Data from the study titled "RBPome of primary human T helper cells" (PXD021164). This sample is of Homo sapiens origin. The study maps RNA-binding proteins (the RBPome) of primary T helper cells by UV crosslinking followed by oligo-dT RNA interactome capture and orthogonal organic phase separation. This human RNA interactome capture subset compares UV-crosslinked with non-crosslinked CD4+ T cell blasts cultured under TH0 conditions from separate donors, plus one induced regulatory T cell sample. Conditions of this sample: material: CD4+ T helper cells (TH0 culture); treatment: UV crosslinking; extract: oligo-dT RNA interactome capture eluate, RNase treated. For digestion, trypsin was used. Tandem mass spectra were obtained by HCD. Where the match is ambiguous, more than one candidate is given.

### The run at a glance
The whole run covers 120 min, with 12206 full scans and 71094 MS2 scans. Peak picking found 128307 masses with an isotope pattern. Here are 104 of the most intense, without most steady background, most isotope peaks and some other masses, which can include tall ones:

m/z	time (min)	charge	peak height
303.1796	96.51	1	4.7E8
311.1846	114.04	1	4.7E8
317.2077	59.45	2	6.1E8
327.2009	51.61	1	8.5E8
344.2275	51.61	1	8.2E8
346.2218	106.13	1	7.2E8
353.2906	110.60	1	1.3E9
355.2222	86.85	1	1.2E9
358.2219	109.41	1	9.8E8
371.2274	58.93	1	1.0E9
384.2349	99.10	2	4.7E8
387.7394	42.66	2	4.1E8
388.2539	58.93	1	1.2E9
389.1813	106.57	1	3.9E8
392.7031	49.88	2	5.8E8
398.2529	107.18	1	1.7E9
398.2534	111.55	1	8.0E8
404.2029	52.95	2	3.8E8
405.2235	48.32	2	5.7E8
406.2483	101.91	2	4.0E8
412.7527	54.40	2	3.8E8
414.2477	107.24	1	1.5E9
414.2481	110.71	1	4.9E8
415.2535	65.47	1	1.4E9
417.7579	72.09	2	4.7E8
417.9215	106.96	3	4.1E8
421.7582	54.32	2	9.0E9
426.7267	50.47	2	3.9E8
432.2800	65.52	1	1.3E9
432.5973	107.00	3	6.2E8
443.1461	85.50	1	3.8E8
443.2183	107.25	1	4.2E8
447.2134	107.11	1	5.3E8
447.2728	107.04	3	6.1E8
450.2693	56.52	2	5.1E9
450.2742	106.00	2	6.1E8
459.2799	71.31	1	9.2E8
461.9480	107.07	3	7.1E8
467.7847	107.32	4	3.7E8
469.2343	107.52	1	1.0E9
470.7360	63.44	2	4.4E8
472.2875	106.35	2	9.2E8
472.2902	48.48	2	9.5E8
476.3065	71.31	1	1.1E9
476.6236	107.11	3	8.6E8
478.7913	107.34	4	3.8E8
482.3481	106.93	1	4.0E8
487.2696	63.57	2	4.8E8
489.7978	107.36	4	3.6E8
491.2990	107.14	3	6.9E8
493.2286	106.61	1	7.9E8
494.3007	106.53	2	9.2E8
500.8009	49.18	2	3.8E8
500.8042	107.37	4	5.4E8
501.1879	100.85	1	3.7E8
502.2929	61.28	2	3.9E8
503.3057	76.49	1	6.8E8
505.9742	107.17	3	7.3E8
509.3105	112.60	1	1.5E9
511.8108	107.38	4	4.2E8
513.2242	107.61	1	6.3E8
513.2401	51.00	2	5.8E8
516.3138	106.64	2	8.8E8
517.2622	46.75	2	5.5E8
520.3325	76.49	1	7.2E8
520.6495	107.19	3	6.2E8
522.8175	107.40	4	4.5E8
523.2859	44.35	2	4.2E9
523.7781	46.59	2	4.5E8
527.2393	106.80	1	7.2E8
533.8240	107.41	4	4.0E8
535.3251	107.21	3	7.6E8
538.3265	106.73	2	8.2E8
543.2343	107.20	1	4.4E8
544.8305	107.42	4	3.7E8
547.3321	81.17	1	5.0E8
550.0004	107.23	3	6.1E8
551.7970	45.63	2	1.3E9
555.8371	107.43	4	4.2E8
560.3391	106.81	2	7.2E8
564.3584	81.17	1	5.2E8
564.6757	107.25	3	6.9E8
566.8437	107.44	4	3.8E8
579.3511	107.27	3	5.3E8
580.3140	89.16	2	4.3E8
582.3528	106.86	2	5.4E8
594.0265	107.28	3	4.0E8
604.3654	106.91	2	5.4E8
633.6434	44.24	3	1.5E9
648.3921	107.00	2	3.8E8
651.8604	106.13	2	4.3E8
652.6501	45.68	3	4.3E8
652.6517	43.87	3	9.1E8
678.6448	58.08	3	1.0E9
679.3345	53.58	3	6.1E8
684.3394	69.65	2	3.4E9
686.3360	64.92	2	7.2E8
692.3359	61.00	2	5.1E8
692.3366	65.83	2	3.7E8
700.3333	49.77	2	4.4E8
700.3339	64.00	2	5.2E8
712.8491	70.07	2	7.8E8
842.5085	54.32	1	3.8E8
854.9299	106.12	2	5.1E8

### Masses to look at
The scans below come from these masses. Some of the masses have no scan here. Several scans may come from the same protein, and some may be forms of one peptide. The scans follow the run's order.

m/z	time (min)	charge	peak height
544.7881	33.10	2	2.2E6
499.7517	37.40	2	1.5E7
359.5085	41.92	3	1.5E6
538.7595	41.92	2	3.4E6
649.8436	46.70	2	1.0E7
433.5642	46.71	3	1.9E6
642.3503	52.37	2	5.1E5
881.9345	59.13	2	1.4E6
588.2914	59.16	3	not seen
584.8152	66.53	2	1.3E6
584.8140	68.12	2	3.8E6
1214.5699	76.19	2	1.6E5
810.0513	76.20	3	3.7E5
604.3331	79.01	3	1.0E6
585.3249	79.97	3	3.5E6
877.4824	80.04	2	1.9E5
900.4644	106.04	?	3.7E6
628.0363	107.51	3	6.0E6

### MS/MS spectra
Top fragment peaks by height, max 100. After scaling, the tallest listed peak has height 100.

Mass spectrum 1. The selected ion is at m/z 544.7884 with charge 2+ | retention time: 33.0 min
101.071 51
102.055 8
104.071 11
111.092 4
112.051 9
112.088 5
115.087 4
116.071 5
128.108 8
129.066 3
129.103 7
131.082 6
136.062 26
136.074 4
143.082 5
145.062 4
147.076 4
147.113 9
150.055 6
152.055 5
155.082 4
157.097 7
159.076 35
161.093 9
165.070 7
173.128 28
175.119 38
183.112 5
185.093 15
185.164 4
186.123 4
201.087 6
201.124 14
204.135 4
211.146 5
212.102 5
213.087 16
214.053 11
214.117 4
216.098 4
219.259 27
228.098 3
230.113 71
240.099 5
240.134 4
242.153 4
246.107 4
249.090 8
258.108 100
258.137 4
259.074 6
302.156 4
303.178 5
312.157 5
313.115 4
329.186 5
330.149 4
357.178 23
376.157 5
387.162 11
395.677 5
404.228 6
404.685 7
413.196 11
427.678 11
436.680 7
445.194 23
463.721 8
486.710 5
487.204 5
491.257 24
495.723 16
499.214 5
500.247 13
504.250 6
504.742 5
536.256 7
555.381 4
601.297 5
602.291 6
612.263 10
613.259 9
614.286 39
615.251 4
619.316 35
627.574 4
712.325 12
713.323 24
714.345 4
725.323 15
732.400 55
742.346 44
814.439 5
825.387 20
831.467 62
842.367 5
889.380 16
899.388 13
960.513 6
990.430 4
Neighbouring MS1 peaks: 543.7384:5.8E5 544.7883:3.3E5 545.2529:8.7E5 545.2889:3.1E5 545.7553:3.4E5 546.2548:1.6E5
Likeliest peptide: [+57.0215]-AEVLQSTQR [80%]; AE[+57.0215]VLQSTQR [5%]
Protein: Protein PRRC2C (PRRC2C, Q9Y520)
Fragment assignments under the best match: 101.071 [a1], 102.055 [imm. E], 112.088 [imm. R-NH3], 129.066 [b1], 175.119 [y1], 230.113 [a2], 240.099 [b2-H2O], 258.108 [b2], 303.178 [y2], 329.186 [a3], 357.178 [b3], 404.228 [y3], 491.257 [y4], 602.291 [y5-NH3], 619.316 [y5], 732.400 [y6], 814.439 [y7-NH3], 831.467 [y7], 960.513 [y8]

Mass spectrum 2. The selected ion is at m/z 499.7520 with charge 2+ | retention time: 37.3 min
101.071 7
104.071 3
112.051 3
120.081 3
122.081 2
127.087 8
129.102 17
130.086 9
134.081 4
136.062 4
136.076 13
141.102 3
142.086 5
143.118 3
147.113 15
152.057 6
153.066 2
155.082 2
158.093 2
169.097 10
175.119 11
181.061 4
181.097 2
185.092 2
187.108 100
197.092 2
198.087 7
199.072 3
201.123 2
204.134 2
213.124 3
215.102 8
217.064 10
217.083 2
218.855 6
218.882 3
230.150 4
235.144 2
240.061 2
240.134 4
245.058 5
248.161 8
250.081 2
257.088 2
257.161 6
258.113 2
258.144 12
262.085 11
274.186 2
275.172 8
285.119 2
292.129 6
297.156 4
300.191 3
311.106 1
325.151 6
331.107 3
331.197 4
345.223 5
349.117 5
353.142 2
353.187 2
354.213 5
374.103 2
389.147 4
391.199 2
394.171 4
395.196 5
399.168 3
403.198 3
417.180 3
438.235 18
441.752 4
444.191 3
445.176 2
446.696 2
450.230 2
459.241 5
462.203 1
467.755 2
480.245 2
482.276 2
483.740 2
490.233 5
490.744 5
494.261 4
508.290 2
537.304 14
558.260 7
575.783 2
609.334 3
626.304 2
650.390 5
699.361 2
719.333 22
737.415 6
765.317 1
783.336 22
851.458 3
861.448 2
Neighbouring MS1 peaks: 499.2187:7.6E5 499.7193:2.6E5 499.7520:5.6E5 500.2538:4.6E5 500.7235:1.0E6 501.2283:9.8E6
Likeliest peptide: M[+15.9949]NSIVYQK [99%]
Protein: Protein PRRC2C (PRRC2C, Q9Y520)
Fragment assignments: 101.071 [imm. Q], 129.102 [y1-H2O], 130.086 [y1-NH3], 136.076 [imm. Y], 147.113 [y1], 198.087 [b2-CH4SO], 245.058 [b2-NH3], 257.161 [y2-H2O], 258.144 [y2-NH3], 262.085 [b2], 275.172 [y2], 285.119 [b3-CH4SO], 300.191 [int. SIV], 331.107 [b3-H2O], 349.117 [b3], 391.199 [int. VYQ], 438.235 [y3], 444.191 [b4-H2O], 445.176 [b4-NH3], 462.203 [b4], 467.755 [prec-CH4SO++], 490.744 [prec-H2O++], 537.304 [y4], 650.390 [y5], 737.415 [y6], 851.458 [y7]

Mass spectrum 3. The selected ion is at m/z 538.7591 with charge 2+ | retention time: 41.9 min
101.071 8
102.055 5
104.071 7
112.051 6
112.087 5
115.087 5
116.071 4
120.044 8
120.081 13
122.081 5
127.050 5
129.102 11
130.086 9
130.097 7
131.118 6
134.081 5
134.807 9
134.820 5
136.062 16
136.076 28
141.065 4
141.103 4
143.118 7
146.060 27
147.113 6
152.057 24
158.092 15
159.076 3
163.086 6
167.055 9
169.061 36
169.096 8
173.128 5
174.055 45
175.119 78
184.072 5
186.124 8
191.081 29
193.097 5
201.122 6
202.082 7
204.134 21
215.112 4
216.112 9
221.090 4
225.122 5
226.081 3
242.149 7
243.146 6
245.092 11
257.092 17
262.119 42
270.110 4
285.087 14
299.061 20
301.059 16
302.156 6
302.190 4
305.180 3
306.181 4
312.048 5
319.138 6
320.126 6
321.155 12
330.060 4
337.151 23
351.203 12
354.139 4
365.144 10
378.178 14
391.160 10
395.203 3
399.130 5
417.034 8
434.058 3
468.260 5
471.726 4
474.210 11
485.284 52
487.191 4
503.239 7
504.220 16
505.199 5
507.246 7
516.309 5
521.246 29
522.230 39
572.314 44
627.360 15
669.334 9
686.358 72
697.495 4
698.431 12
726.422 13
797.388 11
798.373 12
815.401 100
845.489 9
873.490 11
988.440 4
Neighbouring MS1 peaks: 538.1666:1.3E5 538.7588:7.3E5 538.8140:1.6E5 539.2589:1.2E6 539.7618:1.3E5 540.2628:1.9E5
Likeliest peptide: AW[+3.9949]ENSPNVR [90%]
Protein: Protein PRRC2C (PRRC2C, Q9Y520)
Fragment assignments: 102.055 [imm. E], 112.087 [imm. R-NH3], 158.092 [y1-NH3], 175.119 [y1], 243.146 [y4++], 262.119 [b2], 391.160 [b3], 468.260 [y4-NH3], 485.284 [y4], 487.191 [b4-H2O], 503.239 [y8++], 505.199 [b4], 572.314 [y5], 669.334 [y6-NH3], 686.358 [y6], 797.388 [y7-H2O], 798.373 [y7-NH3], 815.401 [y7], 988.440 [y8-NH3]

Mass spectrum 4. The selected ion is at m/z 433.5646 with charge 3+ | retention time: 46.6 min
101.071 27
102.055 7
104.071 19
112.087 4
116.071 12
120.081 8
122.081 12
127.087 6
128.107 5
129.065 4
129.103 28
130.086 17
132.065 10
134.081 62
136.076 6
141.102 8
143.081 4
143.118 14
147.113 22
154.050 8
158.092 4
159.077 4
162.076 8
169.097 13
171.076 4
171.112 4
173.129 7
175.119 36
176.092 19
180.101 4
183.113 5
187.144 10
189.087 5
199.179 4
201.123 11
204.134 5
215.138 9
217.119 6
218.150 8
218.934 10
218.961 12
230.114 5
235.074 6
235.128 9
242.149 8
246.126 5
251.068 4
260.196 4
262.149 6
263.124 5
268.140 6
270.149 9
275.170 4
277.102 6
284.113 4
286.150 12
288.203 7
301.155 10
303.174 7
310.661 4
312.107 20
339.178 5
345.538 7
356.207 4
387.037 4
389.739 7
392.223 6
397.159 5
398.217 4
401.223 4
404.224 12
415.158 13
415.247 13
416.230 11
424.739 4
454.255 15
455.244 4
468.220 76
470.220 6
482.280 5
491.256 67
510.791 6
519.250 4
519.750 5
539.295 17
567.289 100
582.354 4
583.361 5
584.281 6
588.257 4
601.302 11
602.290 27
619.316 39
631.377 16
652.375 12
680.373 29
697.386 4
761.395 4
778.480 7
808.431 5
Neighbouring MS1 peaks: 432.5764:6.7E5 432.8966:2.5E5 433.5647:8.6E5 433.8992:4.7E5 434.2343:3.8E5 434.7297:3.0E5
Likeliest peptide: [-17.0265]-QRAEVLQSTQR [99%]
Protein: Protein PRRC2C (PRRC2C, Q9Y520)
Fragment assignments: 101.071 [imm. Q], 102.055 [imm. E], 112.087 [imm. R-NH3], 158.092 [y1-NH3], 175.119 [y1], 268.140 [b2], 286.150 [y2-NH3], 301.155 [y5-H2O++], 303.174 [y2], 339.178 [b3], 404.224 [y3], 468.220 [b4], 491.256 [y4], 539.295 [a5], 567.289 [b5], 601.302 [y5-H2O], 602.290 [y5-NH3], 619.316 [y5], 652.375 [a6], 680.373 [b6], 808.431 [b7]

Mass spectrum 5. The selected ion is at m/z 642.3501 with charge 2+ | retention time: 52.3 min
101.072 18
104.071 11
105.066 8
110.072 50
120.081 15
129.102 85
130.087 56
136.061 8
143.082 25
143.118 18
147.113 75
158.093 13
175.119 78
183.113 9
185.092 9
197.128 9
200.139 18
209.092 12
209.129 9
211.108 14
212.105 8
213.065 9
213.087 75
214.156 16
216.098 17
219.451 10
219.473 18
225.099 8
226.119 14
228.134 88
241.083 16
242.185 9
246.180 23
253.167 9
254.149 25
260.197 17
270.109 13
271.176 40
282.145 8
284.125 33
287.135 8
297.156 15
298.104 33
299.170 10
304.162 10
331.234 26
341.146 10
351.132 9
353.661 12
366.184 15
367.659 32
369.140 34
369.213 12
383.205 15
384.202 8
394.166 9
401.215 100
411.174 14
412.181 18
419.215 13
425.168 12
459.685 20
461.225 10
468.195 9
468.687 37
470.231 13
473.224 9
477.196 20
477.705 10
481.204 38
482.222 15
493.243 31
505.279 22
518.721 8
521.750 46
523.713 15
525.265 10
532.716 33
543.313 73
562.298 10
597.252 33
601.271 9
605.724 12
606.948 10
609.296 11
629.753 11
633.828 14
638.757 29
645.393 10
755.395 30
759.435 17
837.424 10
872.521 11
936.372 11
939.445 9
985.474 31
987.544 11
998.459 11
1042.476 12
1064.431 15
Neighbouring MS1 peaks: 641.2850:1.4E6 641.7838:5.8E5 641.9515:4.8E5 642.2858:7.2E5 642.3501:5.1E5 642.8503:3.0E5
Likeliest peptide: KN[-17.0265]ADLNAQTVVK [65%]
Protein: Protein PRRC2C (PRRC2C, Q9Y520), if the peptide is right
Fragment assignments: 101.072 [imm. Q], 129.102 [y1-H2O], 130.087 [y1-NH3], 147.113 [y1], 209.092 [b2-NH3], 226.119 [b2], 246.180 [y2], 297.156 [b3], 394.166 [b4-H2O], 412.181 [b4], 461.225 [b9-H2O++], 470.231 [b9++], 525.265 [b5], 645.393 [y6], 759.435 [y7], 872.521 [y8], 939.445 [b9], 987.544 [y9]

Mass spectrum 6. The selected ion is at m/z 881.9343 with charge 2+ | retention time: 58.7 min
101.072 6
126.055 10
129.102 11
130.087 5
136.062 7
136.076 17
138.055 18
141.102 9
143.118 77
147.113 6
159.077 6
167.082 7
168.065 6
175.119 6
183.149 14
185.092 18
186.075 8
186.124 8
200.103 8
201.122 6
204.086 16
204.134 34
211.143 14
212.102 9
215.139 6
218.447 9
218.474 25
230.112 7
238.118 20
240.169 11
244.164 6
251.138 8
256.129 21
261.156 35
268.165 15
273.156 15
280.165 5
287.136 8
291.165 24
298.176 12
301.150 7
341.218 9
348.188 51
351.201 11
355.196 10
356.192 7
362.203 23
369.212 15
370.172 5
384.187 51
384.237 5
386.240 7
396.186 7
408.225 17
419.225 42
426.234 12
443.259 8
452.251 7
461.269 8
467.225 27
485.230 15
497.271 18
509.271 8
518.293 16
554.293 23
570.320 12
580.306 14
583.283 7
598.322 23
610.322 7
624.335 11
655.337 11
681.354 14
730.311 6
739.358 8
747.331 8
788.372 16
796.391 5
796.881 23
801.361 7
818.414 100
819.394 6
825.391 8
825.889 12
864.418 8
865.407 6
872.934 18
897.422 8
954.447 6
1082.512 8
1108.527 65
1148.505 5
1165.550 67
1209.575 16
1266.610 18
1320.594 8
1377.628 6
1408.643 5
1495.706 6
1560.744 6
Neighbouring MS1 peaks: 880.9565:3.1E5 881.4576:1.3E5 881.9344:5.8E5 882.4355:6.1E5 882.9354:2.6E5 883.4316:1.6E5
Likeliest peptide: none found

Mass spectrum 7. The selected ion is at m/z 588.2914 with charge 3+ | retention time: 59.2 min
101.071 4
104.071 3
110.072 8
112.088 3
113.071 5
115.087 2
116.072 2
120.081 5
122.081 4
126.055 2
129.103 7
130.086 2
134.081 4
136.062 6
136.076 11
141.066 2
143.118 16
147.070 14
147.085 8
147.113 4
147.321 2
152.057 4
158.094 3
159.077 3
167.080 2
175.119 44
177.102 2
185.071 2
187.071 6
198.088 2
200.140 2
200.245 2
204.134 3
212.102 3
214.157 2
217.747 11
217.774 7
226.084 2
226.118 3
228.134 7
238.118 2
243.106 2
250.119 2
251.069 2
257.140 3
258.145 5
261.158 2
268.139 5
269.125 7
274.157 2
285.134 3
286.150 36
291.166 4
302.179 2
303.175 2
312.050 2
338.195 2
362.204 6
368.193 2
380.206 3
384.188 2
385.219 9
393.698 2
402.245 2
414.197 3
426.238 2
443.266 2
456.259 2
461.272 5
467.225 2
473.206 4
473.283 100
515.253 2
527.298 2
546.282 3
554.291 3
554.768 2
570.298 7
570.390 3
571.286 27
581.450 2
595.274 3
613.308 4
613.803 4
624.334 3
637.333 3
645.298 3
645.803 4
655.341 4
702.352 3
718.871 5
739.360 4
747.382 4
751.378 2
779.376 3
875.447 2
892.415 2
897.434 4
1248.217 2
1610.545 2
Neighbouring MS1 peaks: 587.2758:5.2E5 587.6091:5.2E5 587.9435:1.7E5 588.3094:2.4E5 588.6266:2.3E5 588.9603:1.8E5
Likeliest peptide: [+57.0215]-LPSAQTPNGTDYVASGK [40%]
Protein: Protein PRRC2C (PRRC2C, Q9Y520), if the peptide is right
Fragment assignments: 101.071 [imm. Q], 129.103 [y1-H2O], 130.086 [y1-NH3], 136.076 [imm. Y], 143.118 [a1], 147.113 [y1], 204.134 [y2], 291.166 [y3], 362.204 [y4], 426.238 [b4], 443.266 [y5-H2O], 461.272 [y5], 554.291 [b5], 554.768 [y11++], 624.334 [y6], 637.333 [b6-H2O], 655.341 [b6], 739.360 [y7], 897.434 [y9]

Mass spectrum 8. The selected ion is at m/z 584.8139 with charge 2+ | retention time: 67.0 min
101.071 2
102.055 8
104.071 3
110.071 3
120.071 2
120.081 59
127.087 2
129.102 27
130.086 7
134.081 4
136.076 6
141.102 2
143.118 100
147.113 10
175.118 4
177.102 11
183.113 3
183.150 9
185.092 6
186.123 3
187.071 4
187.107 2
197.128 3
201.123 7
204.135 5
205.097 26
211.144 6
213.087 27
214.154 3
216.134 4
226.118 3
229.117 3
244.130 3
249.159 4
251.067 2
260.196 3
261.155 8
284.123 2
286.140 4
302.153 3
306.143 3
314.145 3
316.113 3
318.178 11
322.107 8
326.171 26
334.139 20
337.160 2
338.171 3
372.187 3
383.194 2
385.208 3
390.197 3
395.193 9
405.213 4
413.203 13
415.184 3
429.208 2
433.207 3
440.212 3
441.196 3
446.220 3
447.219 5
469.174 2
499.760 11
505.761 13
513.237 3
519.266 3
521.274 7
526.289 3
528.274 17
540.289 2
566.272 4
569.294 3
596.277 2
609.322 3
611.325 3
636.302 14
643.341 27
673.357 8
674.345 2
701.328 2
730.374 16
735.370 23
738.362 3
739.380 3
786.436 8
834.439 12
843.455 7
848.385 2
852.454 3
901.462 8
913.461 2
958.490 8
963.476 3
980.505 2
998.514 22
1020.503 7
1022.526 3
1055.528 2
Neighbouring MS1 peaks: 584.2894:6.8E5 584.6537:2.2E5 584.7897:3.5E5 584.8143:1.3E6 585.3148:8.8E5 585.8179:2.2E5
Likeliest peptide: LPDLSPVE[+57.0215]NK [70%]
Protein: Protein PRRC2C (PRRC2C, Q9Y520), if the peptide is right
Fragment assignments: 129.102 [y1-H2O], 130.086 [y1-NH3], 147.113 [y1], 183.150 [a2], 211.144 [b2], 244.130 [y2-NH3], 261.155 [y2], 326.171 [b3], 383.194 [int. PVE[+57.0215]], 413.203 [int. PDLS], 429.208 [y3-H2O], 447.219 [y3], 519.266 [y9-H2O++], 526.289 [b5], 528.274 [y9++], 609.322 [int. PDLSPV], 643.341 [y5], 730.374 [y6], 843.455 [y7], 958.490 [y8], 1022.526 [b9], 1055.528 [y9]

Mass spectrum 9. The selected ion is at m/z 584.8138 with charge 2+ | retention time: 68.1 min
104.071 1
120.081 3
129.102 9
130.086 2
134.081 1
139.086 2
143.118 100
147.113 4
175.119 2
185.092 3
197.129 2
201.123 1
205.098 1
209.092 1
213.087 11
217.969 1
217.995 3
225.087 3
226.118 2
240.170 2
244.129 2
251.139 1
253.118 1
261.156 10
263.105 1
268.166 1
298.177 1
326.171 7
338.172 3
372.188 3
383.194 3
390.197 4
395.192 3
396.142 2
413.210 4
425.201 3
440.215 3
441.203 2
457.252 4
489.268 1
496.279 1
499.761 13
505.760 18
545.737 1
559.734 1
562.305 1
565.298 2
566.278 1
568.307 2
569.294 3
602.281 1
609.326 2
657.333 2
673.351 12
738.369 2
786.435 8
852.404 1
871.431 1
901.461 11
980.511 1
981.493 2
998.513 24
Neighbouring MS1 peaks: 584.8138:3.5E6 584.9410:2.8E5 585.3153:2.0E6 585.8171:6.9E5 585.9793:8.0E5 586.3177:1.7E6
Likeliest peptide: [+57.0215]-LPDLSPVENK [85%]
Protein: Protein PRRC2C (PRRC2C, Q9Y520)
Fragment assignments: 129.102 [y1-H2O], 130.086 [y1-NH3], 143.118 [a1], 147.113 [y1], 185.092 [int. SP], 197.129 [int. PV], 201.123 [int. LS], 213.087 [int. PD], 240.170 [a2], 244.129 [y2-NH3], 261.156 [y2], 268.166 [b2], 298.177 [int. LSP], 326.171 [int. PDL], 372.188 [y3-H2O], 383.194 [b3], 390.197 [y3], 440.215 [int. PVEN], 489.268 [y4], 496.279 [b4], 499.761 [y9++], 565.298 [b5-H2O], 568.307 [y5-H2O], 569.294 [y5-NH3], 609.326 [int. PDLSPV], 673.351 [y6], 786.435 [y7], 901.461 [y8], 980.511 [y9-H2O], 981.493 [y9-NH3], 998.513 [y9]

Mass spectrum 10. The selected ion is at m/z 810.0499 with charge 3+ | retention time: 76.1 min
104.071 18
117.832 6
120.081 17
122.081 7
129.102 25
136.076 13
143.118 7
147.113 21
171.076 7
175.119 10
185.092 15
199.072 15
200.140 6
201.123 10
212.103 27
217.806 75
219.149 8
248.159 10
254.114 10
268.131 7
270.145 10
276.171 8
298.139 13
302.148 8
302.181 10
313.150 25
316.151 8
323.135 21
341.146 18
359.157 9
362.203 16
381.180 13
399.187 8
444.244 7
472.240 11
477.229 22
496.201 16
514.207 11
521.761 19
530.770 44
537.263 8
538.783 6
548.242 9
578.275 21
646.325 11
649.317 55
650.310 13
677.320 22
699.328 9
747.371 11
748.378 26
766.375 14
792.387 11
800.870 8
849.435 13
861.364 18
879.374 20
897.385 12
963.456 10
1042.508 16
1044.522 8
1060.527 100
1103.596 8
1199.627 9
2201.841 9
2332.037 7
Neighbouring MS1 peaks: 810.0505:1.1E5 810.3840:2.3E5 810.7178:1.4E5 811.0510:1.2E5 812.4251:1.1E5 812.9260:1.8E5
Likeliest peptide: ESVTDYTTPSSSLPNTVATN[+0.9840]NTK [95%]
Protein: Protein PRRC2C (PRRC2C, Q9Y520)
Fragment assignments: 129.102 [y1-H2O], 136.076 [imm. Y], 147.113 [y1], 185.092 [int. PS], 199.072 [b2-H2O], 201.123 [int. VT], 212.103 [int. PN], 248.159 [y2], 298.139 [b3-H2O], 313.150 [int. PNT], 316.151 [b3], 359.157 [int. PSSS], 362.203 [y3], 399.187 [b4-H2O], 472.240 [int. PSSSL], 477.229 [y4], 514.207 [b5-H2O], 521.761 [y10-H2O++], 530.770 [y10++], 578.275 [y5], 649.317 [y6], 748.378 [y7], 766.375 [y15++], 849.435 [y8], 879.374 [b8-H2O], 897.385 [b8], 963.456 [y9], 1042.508 [y10-H2O], 1060.527 [y10]

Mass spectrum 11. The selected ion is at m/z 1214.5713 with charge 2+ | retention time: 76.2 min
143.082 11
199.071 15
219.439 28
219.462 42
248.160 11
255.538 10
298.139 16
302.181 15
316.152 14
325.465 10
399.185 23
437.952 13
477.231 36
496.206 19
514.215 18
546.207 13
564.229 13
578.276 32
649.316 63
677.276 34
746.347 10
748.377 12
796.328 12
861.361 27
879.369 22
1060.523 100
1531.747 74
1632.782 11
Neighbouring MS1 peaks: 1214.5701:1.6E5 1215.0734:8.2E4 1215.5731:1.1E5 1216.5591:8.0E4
Same neutral mass as scan 10, at another charge and at about the same time. A modification may sit on another residue here, which would move the fragments between the two sites. The peaks in common include that scan's b3, y2, y4, y5, y6, y7 and y10.
Likeliest peptide: ESVTDYTTPSSSLPNTVATNN[+0.9840]TK [60%]; ESVTDYTTPSSSLPNTVATN[+0.9840]NTK [30%]
Protein: Protein PRRC2C (PRRC2C, Q9Y520)
Fragment assignments under the best match: 199.071 [b2-H2O], 248.160 [y2], 298.139 [b3-H2O], 316.152 [b3], 399.185 [b4-H2O], 477.231 [y4], 514.215 [b5-H2O], 578.276 [y5], 649.316 [y6], 677.276 [b6-H2O], 748.377 [y7], 796.328 [b7], 879.369 [b8-H2O], 1060.523 [y10], 1531.747 [y15], 1632.782 [y16]

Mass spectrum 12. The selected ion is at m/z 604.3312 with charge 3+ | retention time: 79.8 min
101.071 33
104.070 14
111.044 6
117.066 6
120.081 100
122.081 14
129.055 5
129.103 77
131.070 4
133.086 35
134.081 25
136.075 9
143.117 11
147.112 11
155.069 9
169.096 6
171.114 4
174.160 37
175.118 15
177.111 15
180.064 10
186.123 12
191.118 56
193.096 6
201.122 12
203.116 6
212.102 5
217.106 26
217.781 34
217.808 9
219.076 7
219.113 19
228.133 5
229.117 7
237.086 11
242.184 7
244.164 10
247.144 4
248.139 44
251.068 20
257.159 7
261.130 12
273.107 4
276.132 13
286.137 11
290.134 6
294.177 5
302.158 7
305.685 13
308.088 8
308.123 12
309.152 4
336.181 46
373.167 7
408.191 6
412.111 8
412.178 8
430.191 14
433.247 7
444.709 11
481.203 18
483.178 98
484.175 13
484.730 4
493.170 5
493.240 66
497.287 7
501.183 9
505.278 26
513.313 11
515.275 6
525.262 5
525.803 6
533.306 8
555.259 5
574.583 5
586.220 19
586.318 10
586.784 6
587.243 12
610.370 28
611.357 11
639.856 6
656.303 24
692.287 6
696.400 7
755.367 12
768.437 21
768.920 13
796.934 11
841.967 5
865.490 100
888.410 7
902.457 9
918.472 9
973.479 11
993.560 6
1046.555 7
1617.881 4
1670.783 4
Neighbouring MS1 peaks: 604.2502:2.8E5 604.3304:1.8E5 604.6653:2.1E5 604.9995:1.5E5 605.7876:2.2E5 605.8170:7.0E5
Likeliest peptide: AFGSGID[+57.0215]IKPGTPPIAGR [40%]; AFGSGIDIK[+57.0215]PGTPPIAGR [30%]
Protein: Protein PRRC2C (PRRC2C, Q9Y520), if the peptide is right
Fragment assignments under the best match: 120.081 [imm. F], 175.118 [y1], 191.118 [a2], 219.113 [b2], 248.139 [a3], 257.159 [y5++], 276.132 [b3], 305.685 [y6++], 430.191 [int. SGID[+57.0215]], 433.247 [y9++], 497.287 [y10++], 513.313 [y5], 610.370 [y6], 639.856 [y12++], 696.400 [y13++], 768.437 [y8], 796.934 [y16++], 865.490 [y9], 993.560 [y10]

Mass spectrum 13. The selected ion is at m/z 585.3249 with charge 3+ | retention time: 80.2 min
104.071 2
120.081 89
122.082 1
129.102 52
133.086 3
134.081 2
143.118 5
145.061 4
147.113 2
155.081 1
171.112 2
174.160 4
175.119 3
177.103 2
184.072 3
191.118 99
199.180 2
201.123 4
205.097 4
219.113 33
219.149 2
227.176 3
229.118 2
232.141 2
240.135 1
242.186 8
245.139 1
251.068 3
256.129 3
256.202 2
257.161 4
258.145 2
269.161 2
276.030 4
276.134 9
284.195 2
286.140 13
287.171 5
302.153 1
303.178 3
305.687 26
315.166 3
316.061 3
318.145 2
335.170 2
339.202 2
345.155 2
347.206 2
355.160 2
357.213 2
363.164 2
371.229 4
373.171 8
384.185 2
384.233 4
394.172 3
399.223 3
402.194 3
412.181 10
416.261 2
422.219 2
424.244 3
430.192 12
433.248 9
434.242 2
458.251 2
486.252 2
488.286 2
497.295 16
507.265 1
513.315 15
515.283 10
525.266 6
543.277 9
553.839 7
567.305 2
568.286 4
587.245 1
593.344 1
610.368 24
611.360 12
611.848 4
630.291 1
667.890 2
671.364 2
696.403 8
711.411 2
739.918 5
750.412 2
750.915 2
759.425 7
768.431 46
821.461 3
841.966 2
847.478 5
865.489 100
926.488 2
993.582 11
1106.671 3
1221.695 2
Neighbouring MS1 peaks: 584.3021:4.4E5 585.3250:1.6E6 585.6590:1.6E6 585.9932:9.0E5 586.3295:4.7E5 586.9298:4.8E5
Likeliest peptide: AFGSGIDIKPGTPPIAGR [99%]
Protein: Protein PRRC2C (PRRC2C, Q9Y520)
Fragment assignments: 120.081 [imm. F], 143.118 [int. GI-CO], 145.061 [int. GS], 155.081 [int. PG], 171.112 [int. GI], 175.119 [y1], 177.103 [int. FG-CO], 191.118 [a2], 201.123 [int. ID-CO], 205.097 [int. FG], 219.113 [b2], 229.118 [int. ID], 232.141 [y2], 240.135 [int. SGI-H2O], 242.186 [int. IK], 256.129 [int. PGT], 257.161 [y5++], 258.145 [int. SGI], 276.134 [b3], 286.140 [int. GID], 303.178 [y3], 305.687 [y6++], 315.166 [int. GSGI], 335.170 [a4], 339.202 [int. PIAG], 345.155 [b4-H2O], 347.206 [y7-H2O++], 357.213 [int. DIK], 363.164 [b4], 373.171 [int. SGID], 399.223 [int. GIDI], 416.261 [y4], 424.244 [y9-H2O++], 433.248 [y9++], 488.286 [y10-H2O++], 497.295 [y10++], 513.315 [y5], 553.839 [y11++], 593.344 [y6-NH3], 610.368 [y6], 630.291 [b7-H2O], 667.890 [y13++], 696.403 [y14++], 711.411 [y7], 739.918 [y15++], 759.425 [y16-H2O++], 768.431 [y8], 841.966 [y17++], 847.478 [y9-H2O], 865.489 [y9], 993.582 [y10], 1106.671 [y11], 1221.695 [y12]

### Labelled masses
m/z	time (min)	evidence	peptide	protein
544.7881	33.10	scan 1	[+57.0215]-AEVLQSTQR (site uncertain)	PRRC2C
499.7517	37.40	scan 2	M[+15.9949]NSIVYQK	PRRC2C
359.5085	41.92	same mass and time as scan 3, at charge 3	AW[+3.9949]ENSPNVR	PRRC2C
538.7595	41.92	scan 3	AW[+3.9949]ENSPNVR	PRRC2C
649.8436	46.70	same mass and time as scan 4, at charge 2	[-17.0265]-QRAEVLQSTQR	PRRC2C
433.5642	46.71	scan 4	[-17.0265]-QRAEVLQSTQR	PRRC2C
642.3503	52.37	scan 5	KN[-17.0265]ADLNAQTVVK (uncertain)	PRRC2C, if the peptide is right
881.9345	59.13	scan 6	unassigned	-
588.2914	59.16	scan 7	[+57.0215]-LPSAQTPNGTDYVASGK (only a guess)	PRRC2C, if the peptide is right
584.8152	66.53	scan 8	LPDLSPVE[+57.0215]NK (uncertain)	PRRC2C, if the peptide is right
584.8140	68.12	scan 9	[+57.0215]-LPDLSPVENK	PRRC2C
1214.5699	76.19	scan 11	ESVTDYTTPSSSLPNTVATNN[+0.9840]TK (site uncertain)	PRRC2C
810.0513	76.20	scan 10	ESVTDYTTPSSSLPNTVATN[+0.9840]NTK	PRRC2C
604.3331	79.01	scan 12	AFGSGID[+57.0215]IKPGTPPIAGR (only a guess)	PRRC2C, if the peptide is right
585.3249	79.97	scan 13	AFGSGIDIKPGTPPIAGR	PRRC2C
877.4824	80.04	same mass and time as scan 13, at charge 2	AFGSGIDIKPGTPPIAGR	PRRC2C
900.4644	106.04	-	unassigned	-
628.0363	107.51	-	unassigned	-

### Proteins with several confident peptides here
- Scans 1, 2, 3, 4, 9, 10, 11 and 13: 7 peptides of Protein PRRC2C (PRRC2C, Q9Y520). These scans cover residues 2101-2110, 2185-2207, 2256-2264, 2662-2679, 2702-2709 and 2813-2823 of its 2896 residues. Scans 5, 7, 8 and 12 may belong here too.